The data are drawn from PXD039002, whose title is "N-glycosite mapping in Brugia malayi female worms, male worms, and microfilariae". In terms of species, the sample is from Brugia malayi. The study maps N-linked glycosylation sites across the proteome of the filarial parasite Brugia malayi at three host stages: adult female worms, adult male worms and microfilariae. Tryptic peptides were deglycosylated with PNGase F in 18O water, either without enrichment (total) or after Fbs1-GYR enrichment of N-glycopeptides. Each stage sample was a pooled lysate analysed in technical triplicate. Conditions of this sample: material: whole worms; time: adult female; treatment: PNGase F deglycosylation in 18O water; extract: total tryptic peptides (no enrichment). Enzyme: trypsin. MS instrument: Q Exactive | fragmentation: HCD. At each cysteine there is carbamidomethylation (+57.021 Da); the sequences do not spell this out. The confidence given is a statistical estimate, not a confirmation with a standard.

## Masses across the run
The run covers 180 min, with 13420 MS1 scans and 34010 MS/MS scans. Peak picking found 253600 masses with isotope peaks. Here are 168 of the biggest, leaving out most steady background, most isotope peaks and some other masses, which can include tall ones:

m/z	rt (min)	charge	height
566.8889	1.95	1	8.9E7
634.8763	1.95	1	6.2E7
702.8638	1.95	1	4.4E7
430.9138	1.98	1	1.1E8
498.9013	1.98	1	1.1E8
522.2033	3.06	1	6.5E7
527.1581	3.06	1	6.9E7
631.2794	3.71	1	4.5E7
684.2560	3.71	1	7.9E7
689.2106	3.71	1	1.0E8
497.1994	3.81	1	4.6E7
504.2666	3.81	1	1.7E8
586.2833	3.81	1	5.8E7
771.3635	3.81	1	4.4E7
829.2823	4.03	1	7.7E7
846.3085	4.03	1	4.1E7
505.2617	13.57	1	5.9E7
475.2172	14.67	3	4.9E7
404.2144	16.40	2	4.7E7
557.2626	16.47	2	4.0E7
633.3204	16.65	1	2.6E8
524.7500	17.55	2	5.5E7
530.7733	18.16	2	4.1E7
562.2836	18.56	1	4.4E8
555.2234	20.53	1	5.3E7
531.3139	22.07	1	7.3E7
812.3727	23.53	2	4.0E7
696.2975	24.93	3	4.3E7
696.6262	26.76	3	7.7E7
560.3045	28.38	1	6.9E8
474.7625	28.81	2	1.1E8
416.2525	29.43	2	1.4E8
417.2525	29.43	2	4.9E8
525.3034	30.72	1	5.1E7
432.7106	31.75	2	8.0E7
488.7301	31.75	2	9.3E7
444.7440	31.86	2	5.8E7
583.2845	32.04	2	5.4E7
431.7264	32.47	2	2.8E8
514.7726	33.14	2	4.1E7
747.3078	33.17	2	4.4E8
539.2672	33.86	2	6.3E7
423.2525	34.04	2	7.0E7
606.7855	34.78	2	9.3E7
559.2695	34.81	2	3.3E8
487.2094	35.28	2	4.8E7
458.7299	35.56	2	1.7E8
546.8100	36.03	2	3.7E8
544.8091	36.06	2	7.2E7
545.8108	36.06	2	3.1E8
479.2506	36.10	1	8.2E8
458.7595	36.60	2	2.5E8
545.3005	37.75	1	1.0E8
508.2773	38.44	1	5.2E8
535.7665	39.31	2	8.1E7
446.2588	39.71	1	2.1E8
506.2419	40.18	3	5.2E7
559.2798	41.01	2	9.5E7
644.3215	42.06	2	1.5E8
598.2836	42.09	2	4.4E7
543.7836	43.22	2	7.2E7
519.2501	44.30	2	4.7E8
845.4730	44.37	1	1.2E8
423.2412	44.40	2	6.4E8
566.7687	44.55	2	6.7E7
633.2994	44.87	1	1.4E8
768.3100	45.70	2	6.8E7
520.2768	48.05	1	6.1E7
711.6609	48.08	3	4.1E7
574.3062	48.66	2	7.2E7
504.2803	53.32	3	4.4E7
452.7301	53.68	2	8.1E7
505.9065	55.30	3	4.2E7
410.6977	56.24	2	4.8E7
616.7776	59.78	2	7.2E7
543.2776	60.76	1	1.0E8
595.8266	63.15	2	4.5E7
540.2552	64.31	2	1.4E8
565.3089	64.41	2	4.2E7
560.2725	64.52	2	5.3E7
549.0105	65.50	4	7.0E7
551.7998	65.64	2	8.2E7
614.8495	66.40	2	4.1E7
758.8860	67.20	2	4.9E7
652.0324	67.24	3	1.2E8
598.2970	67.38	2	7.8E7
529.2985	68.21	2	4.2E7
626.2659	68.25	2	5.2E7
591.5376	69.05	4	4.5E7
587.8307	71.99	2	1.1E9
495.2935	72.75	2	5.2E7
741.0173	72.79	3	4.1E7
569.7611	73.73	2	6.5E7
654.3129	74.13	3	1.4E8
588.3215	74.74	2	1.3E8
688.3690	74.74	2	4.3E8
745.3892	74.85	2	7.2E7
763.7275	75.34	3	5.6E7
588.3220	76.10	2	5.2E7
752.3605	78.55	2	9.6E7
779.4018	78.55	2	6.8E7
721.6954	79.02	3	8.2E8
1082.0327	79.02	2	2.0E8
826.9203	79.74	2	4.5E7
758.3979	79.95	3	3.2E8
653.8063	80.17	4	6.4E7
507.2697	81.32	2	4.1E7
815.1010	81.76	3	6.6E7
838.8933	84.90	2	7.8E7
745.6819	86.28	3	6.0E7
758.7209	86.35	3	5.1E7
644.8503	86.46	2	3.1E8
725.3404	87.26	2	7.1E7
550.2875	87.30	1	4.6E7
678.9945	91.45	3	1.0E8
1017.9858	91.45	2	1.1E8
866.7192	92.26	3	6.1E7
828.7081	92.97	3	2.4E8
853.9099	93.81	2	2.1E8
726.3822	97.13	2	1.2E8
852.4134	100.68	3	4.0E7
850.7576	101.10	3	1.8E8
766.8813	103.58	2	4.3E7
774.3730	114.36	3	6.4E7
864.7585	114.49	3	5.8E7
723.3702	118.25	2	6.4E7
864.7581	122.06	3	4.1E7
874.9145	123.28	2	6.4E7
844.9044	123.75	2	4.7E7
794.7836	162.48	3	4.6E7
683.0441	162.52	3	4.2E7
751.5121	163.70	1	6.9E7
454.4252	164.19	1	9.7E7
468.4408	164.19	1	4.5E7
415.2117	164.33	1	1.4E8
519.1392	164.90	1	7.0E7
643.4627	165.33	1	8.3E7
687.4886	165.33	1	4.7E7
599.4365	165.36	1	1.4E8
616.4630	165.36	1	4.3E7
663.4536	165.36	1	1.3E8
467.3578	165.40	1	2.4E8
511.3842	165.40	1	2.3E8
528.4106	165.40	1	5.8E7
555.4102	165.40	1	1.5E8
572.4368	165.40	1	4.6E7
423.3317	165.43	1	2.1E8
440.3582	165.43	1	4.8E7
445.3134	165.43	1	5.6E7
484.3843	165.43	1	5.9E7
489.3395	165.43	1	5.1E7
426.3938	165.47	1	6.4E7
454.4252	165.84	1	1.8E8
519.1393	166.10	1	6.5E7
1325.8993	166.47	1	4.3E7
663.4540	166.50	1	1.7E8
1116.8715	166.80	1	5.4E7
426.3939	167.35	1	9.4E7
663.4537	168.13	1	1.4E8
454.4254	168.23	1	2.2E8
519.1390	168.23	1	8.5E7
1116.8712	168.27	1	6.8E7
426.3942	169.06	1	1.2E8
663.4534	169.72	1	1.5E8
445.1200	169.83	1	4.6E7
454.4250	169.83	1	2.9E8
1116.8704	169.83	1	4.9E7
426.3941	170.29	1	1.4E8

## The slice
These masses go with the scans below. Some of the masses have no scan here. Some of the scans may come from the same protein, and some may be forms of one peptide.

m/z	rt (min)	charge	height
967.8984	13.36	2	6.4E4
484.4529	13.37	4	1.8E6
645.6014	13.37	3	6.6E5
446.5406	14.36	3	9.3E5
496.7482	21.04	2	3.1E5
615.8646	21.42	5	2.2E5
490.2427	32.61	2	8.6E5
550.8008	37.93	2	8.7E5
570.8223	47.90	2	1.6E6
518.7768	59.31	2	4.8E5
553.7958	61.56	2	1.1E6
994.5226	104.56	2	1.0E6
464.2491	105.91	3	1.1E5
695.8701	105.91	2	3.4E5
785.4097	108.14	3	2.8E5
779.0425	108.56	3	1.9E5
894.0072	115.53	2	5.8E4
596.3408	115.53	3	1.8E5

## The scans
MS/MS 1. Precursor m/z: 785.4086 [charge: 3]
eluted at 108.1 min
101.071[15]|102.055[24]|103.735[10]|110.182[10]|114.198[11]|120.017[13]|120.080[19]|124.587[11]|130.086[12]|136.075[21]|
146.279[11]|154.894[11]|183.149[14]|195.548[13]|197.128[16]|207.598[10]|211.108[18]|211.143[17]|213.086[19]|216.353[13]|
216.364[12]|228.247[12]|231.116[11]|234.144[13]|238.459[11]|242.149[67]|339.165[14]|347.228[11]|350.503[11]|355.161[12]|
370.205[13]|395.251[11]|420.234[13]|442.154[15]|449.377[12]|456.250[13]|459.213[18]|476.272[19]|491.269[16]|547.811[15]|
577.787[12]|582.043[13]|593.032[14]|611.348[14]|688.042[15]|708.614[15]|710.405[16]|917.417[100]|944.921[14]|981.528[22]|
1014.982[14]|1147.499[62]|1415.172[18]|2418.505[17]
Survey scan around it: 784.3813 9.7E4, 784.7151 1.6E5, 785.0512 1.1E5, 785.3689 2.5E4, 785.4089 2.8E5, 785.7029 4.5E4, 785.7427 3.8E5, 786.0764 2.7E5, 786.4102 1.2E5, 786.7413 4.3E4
Hits:
1. LQLQQVEAALLTEPDNDELSK (90%)
Assignments: immonium Q = 101.071, immonium E = 102.055, y1-NH3 = 130.086, y2 = 234.144, b2 = 242.149, y3 = 347.228, QLQ internal = 370.205, PDND internal = 442.154, y8²⁺ = 459.213, y4 = 476.272, b5 = 611.348, y8 = 917.417, b9 = 981.528, y10 = 1147.499

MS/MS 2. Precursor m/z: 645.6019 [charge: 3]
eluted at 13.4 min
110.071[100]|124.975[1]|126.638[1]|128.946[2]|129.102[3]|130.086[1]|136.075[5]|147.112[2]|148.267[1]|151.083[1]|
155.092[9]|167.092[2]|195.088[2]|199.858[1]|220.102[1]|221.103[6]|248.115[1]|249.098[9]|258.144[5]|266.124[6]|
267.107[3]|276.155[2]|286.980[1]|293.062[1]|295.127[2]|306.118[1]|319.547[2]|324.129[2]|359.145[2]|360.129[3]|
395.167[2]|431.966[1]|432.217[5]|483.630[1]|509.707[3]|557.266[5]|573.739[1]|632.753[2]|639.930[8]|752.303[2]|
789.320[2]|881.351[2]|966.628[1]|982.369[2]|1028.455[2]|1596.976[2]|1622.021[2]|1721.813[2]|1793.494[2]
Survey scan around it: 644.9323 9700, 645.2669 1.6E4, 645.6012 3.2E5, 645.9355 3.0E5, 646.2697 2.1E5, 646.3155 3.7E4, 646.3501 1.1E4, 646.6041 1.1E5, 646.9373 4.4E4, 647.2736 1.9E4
Hits:
1. HQEHGYEHQN(deam)DSGHEK isolated at M+2 (85%)
Assignments: immonium H = 110.071, y1-H2O = 129.102, y1-NH3 = 130.086, immonium Y = 136.075, y1 = 147.112, HG-CO internal = 167.092, HG internal = 195.088, b2-H2O = 248.115, b2-NH3 = 249.098, y2-H2O = 258.144, b2 = 266.124, EH internal = 267.107, y2 = 276.155, b5²⁺ = 295.127, EHG-H2O internal = 306.118, EHG internal = 324.129, b3 = 395.167, b8²⁺ = 509.707, y5 = 557.266, b9²⁺ = 573.739, b6 = 752.303, b7 = 881.351

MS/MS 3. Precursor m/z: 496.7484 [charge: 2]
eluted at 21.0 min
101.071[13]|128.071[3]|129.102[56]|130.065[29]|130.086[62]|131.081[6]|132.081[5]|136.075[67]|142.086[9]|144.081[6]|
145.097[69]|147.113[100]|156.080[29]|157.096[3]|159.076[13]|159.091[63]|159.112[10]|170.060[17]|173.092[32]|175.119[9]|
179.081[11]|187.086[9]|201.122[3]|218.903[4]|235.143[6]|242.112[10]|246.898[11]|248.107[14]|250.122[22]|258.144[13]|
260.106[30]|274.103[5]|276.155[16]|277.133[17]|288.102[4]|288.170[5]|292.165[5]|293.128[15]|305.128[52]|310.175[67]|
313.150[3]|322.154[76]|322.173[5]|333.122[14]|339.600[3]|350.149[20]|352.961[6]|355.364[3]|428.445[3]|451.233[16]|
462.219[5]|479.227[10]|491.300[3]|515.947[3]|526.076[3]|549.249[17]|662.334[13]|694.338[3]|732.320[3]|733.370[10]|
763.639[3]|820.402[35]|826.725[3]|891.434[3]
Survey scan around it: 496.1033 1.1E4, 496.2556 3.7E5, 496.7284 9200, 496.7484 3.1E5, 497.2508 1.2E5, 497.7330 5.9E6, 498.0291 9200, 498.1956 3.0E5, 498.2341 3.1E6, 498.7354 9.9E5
Hits:
1. TASAISADEK (99%)
Assignments: y1-H2O = 129.102, y1-NH3 = 130.086, a2 = 145.097, y1 = 147.113, b2 = 173.092, b3-H2O = 242.112, y2-H2O = 258.144, SAD internal = 274.103, y2 = 276.155, b4-H2O = 313.150, y4 = 462.219, y5 = 549.249, y6 = 662.334, y7 = 733.370, y8 = 820.402, y9 = 891.434

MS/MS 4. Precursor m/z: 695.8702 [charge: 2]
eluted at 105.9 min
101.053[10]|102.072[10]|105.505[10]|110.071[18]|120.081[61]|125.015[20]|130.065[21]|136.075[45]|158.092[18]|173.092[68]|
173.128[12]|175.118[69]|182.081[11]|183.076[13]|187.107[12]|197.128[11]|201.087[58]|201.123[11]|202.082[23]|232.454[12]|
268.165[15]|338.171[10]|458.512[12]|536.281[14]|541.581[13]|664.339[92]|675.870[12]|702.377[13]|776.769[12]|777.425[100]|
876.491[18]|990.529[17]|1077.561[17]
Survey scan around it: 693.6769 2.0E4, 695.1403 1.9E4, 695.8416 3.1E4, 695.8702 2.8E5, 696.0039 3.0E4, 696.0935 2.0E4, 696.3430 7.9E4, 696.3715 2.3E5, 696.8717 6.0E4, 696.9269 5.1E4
Hits:
1. EALSNVLGAVFDR (99%)
Assignments: immonium F = 120.081, y1-NH3 = 158.092, a2 = 173.092, LS-CO internal = 173.128, y1 = 175.118, b2-H2O = 183.076, b2 = 201.087, LS internal = 201.123, SN internal = 202.082, y4 = 536.281, y6 = 664.339, y7 = 777.425, y8 = 876.491, y9 = 990.529, y10 = 1077.561

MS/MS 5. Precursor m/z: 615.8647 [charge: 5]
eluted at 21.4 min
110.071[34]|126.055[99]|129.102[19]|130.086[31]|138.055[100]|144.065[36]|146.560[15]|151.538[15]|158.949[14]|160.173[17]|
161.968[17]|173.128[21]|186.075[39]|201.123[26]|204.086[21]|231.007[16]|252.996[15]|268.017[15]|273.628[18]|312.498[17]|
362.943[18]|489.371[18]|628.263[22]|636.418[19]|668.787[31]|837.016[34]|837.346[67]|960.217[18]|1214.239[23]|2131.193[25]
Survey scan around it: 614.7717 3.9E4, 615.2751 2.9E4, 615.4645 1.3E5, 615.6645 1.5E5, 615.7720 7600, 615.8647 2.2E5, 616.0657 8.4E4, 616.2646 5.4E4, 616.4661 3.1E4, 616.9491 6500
Hits: no confident match

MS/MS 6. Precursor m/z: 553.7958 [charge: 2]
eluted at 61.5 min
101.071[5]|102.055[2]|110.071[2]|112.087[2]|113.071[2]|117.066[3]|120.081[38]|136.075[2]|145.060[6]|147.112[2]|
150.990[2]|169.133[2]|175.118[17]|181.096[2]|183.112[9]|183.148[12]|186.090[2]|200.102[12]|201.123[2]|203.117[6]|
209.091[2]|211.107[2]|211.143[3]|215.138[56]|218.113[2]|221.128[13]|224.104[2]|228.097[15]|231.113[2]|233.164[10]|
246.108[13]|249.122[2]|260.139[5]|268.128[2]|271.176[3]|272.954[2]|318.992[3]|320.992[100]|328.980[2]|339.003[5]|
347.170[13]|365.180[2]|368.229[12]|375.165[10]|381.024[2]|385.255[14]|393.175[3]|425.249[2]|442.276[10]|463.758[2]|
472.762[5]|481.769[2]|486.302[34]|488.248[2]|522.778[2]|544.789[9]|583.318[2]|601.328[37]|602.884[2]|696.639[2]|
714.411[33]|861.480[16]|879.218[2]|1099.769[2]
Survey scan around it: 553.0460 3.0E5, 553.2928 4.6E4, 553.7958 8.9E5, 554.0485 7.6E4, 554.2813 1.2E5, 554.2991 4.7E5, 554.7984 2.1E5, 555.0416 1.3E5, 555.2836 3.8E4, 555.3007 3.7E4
Hits:
1. SGTFIDTPIR (99%)
Assignments: immonium R-NH3 = 112.087, a2 = 117.066, immonium F = 120.081, b2 = 145.060, y1 = 175.118, PI-CO internal = 183.148, PI internal = 211.143, a3 = 218.113, TF-CO internal = 221.128, b3-H2O = 228.097, TF-H2O internal = 231.113, b3 = 246.108, TF internal = 249.122, y2-NH3 = 271.176, a4 = 365.180, y3-NH3 = 368.229, b4-H2O = 375.165, y3 = 385.255, b4 = 393.175, y8-H2O²⁺ = 472.762, y8²⁺ = 481.769, y4 = 486.302, b5-H2O = 488.248, precursor-H2O²⁺ = 544.789, y5-H2O = 583.318, y5 = 601.328, y6 = 714.411, y7 = 861.480

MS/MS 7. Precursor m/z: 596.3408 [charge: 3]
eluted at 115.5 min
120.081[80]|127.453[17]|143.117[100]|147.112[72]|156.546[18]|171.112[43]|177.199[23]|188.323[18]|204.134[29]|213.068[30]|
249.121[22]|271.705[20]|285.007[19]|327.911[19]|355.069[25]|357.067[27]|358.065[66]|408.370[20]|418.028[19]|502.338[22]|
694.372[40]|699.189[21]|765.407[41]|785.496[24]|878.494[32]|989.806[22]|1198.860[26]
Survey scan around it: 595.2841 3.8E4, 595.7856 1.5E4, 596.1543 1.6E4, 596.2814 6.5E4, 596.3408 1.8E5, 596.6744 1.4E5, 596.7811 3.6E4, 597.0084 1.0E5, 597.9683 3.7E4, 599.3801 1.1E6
Hits:
1. AVLGGALGAAAGLATFELGK (90%)
Assignments: immonium F = 120.081, a2 = 143.117, y1 = 147.112, b2 = 171.112, y2 = 204.134, TF internal = 249.121, y6 = 694.372, y7 = 765.407, y8 = 878.494

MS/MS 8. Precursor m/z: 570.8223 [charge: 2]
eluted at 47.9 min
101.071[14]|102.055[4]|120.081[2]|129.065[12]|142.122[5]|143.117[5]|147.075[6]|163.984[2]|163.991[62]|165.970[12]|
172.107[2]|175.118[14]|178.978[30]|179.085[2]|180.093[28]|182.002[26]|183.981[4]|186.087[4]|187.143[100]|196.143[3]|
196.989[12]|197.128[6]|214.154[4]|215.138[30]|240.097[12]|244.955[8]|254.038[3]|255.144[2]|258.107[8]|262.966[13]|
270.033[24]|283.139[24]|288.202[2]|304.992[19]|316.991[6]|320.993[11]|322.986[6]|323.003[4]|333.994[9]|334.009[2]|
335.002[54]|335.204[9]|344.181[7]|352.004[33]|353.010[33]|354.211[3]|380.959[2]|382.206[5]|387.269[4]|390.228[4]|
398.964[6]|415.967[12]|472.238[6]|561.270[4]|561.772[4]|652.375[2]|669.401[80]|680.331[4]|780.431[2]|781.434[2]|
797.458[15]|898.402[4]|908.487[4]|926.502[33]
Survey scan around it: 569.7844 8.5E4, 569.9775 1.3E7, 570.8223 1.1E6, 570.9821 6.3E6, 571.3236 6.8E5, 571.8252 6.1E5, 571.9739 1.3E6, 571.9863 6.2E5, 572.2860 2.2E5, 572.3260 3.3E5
Hits:
1. TIEQPGQVLR (99%)
Assignments: immonium Q = 101.071, immonium E = 102.055, y1 = 175.118, a2 = 187.143, b2-H2O = 197.128, b2 = 215.138, QPG internal = 283.139, y2 = 288.202, y6²⁺ = 335.204, b3 = 344.181, PGQV internal = 382.206, y3 = 387.269, b4 = 472.238, y6-NH3 = 652.375, y6 = 669.401, y7-NH3 = 780.431, y7 = 797.458, y8-H2O = 908.487, y8 = 926.502

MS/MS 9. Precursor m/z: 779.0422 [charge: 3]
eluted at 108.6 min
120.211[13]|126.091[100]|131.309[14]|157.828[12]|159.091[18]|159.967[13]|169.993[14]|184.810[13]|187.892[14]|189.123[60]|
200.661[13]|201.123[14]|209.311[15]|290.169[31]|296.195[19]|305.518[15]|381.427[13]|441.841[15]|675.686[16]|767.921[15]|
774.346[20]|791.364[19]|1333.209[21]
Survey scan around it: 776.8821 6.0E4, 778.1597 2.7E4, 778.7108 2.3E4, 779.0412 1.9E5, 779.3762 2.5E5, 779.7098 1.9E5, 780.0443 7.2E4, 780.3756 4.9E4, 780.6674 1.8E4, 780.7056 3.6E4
Hits: no peptide assigned

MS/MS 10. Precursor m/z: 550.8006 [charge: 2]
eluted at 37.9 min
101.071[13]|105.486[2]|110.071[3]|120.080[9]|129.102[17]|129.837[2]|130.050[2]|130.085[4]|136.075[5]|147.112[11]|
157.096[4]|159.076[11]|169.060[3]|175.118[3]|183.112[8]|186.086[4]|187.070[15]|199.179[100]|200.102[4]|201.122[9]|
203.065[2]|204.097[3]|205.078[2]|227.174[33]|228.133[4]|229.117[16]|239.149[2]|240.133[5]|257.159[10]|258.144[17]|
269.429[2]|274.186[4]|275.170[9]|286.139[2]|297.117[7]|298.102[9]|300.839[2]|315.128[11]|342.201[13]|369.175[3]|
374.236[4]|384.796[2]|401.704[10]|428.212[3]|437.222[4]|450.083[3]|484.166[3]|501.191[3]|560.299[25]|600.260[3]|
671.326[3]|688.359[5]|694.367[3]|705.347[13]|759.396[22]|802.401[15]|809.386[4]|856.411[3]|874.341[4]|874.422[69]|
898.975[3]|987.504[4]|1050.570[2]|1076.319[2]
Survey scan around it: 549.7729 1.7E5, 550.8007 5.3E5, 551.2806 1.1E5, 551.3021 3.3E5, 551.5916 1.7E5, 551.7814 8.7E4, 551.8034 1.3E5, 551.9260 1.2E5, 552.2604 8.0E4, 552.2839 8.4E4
Hits:
1. LLDAQGEVQK (99%)
Assignments: immonium Q = 101.071, y1-H2O = 129.102, y1-NH3 = 130.085, y1 = 147.112, DA-CO internal = 159.076, QG internal = 186.086, DA internal = 187.070, a2 = 199.179, AQ internal = 200.102, LD-CO internal = 201.122, b2 = 227.174, VQ internal = 228.133, LD internal = 229.117, y2-H2O = 257.159, y2-NH3 = 258.144, y2 = 275.170, GEV internal = 286.139, DAQ internal = 315.128, b3 = 342.201, y3 = 374.236, LDAQ internal = 428.212, y5 = 560.299, y6-NH3 = 671.326, y6 = 688.359, y7 = 759.396, y8-H2O = 856.411, y8 = 874.422, y9 = 987.504

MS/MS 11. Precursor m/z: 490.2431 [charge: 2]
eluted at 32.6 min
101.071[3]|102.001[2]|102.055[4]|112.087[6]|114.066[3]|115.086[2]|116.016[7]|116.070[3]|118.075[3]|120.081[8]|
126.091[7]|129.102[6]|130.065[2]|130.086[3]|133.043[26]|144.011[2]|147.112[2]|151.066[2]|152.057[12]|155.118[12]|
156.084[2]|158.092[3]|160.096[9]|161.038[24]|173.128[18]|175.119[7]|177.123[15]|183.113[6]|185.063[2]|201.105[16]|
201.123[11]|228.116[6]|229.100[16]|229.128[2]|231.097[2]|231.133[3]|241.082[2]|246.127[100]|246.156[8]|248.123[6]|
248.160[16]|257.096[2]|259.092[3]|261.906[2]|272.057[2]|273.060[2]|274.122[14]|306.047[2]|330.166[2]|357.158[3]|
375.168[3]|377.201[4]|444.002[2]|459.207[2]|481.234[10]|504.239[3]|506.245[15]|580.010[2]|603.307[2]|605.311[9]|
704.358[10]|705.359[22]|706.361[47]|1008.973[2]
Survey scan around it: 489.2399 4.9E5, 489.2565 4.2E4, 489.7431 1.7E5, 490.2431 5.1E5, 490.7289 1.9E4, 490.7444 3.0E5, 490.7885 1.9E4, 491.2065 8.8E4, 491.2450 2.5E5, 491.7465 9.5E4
Hits:
1. CITVEEAR isolated at M+2 (75%)
Assignments: immonium E = 102.055, immonium R-NH3 = 112.087, a1 = 133.043, y1-NH3 = 158.092, y1 = 175.119, y2-NH3 = 229.128, a2 = 246.127, y2 = 246.156, b2 = 274.122, TVE internal = 330.166, b3-H2O = 357.158, b3 = 375.168, TVEE internal = 459.207, y4 = 504.239, y5 = 603.307, y6 = 704.358, y6 iso1 = 705.359, y6 iso2 = 706.361

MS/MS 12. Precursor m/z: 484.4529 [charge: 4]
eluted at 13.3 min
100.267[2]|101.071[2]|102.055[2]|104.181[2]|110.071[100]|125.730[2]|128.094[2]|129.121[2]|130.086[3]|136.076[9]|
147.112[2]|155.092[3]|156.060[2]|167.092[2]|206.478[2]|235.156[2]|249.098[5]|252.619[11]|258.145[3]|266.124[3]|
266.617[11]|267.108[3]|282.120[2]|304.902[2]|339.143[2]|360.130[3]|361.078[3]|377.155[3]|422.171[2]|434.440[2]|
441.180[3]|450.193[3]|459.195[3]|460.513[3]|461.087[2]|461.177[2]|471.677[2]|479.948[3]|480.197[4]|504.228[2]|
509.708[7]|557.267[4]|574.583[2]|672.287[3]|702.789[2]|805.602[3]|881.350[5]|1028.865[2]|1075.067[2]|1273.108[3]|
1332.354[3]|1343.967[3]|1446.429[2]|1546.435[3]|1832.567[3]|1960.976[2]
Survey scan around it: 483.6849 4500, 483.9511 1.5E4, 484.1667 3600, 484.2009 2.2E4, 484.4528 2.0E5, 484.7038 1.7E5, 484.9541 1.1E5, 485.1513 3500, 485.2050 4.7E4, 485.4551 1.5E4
Hits:
1. HQEHGYEHQN(deam)DSGHEK isolated at M+2 (65%)
2. HQEHGYEHQ(deam)NDSGHEK isolated at M+2 (20%)
Assignments for the first candidate: immonium Q = 101.071, immonium E = 102.055, immonium H = 110.071, y1-NH3 = 130.086, immonium Y = 136.076, y1 = 147.112, b2-NH3 = 249.098, y2-H2O = 258.145, b2 = 266.124, b4²⁺ = 266.617, EH internal = 267.108, SGH internal = 282.120, b3-H2O = 377.155, b7²⁺ = 441.180, b8²⁺ = 509.708, y5 = 557.267, y6 = 672.287, b7 = 881.350

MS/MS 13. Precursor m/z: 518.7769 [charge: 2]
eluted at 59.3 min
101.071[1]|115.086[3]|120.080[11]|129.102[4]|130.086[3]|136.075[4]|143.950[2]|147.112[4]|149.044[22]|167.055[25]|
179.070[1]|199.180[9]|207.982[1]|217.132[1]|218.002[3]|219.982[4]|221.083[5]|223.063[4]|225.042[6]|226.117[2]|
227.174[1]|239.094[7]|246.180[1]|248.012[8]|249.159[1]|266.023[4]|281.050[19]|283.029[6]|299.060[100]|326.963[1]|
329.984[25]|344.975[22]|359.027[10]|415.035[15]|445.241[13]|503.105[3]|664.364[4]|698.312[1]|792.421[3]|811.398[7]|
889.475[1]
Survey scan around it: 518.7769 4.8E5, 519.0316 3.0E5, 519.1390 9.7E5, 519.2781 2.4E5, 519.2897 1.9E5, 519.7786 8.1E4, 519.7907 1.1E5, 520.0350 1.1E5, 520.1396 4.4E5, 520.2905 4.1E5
Hits:
1. FPQAEAFVK (90%)
Assignments: immonium Q = 101.071, immonium F = 120.080, y1-H2O = 129.102, y1-NH3 = 130.086, y1 = 147.112, a2 = 217.132, y2 = 246.180, y8²⁺ = 445.241, y6 = 664.364, y7 = 792.421, y8 = 889.475

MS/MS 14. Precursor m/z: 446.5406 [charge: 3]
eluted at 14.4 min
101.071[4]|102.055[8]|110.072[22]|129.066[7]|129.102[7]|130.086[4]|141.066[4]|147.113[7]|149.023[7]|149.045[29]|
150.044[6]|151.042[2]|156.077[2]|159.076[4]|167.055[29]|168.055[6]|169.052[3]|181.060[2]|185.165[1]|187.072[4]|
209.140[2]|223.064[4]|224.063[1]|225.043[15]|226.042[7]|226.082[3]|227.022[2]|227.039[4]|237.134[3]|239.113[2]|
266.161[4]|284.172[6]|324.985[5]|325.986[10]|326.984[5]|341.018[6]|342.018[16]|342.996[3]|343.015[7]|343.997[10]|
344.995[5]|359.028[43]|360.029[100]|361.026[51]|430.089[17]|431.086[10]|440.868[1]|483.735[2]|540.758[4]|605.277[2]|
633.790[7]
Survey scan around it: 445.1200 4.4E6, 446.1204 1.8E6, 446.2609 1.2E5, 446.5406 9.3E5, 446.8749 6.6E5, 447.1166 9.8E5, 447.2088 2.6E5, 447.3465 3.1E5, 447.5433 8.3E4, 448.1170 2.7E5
Hits:
1. AGENDTETHVHK (90%)
Assignments: a2 = 101.071, immonium E = 102.055, immonium H = 110.072, b2 = 129.066, y1-H2O = 129.102, y1-NH3 = 130.086, y1 = 147.113, y2-H2O = 266.161, y2 = 284.172, precursor-NH3³⁺ = 440.868, y8²⁺ = 483.735, y9²⁺ = 540.758, y10²⁺ = 605.277, y11²⁺ = 633.790

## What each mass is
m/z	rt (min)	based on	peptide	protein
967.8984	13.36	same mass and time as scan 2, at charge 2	HQEHGYEHQN(deam)DSGHEK isolated at M+2	Bma-nlp-16
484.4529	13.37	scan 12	HQEHGYEHQN(deam)DSGHEK isolated at M+2 (uncertain)	Bma-nlp-16
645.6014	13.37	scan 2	HQEHGYEHQN(deam)DSGHEK isolated at M+2	Bma-nlp-16
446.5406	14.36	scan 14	AGENDTETHVHK	Bma-nlp-16
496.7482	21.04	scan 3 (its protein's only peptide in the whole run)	TASAISADEK	Bm10214 (A0A0K0IMF5) (rests on one peptide)
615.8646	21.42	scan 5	not assigned	-
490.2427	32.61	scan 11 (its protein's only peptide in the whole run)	CITVEEAR isolated at M+2 (uncertain)	Bm10329 (A0A0K0IMW1), if the peptide is right (rests on one peptide)
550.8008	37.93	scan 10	LLDAQGEVQK	Selenoprotein F (A0A0I9N4I2)
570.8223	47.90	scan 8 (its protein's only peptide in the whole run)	TIEQPGQVLR	Bm10329 (A0A0K0IMW1) (rests on one peptide)
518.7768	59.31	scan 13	FPQAEAFVK	Selenoprotein F (A0A0I9N4I2)
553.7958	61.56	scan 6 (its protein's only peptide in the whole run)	SGTFIDTPIR	Uncharacterized protein (A8NSY6) (rests on one peptide)
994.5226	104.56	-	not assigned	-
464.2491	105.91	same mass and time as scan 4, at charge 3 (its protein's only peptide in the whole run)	EALSNVLGAVFDR	Bm9345 (A0A0I9N898) (rests on one peptide)
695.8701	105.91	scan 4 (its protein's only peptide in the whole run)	EALSNVLGAVFDR	Bm9345 (A0A0I9N898) (rests on one peptide)
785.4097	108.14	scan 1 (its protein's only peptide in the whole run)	LQLQQVEAALLTEPDNDELSK	bma-smr-1 (rests on one peptide)
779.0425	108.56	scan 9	not assigned	-
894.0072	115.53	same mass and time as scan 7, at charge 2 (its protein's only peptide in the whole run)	AVLGGALGAAAGLATFELGK	bma-pqn-83 (rests on one peptide)
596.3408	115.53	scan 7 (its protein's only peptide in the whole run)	AVLGGALGAAAGLATFELGK	bma-pqn-83 (rests on one peptide)

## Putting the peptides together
- Scans 2, 12 and 14: 2 peptides of BMA-NLP-16, isoform b (Bma-nlp-16, A0A1P6CHE5). These scans cover residues 50-65 and 117-128 of its 230 residues.
- Scans 10 and 13: 2 peptides of Selenoprotein F (Bm7150, A0A0I9N4I2). These scans cover residues 119-127 and 152-161 of its 183 residues.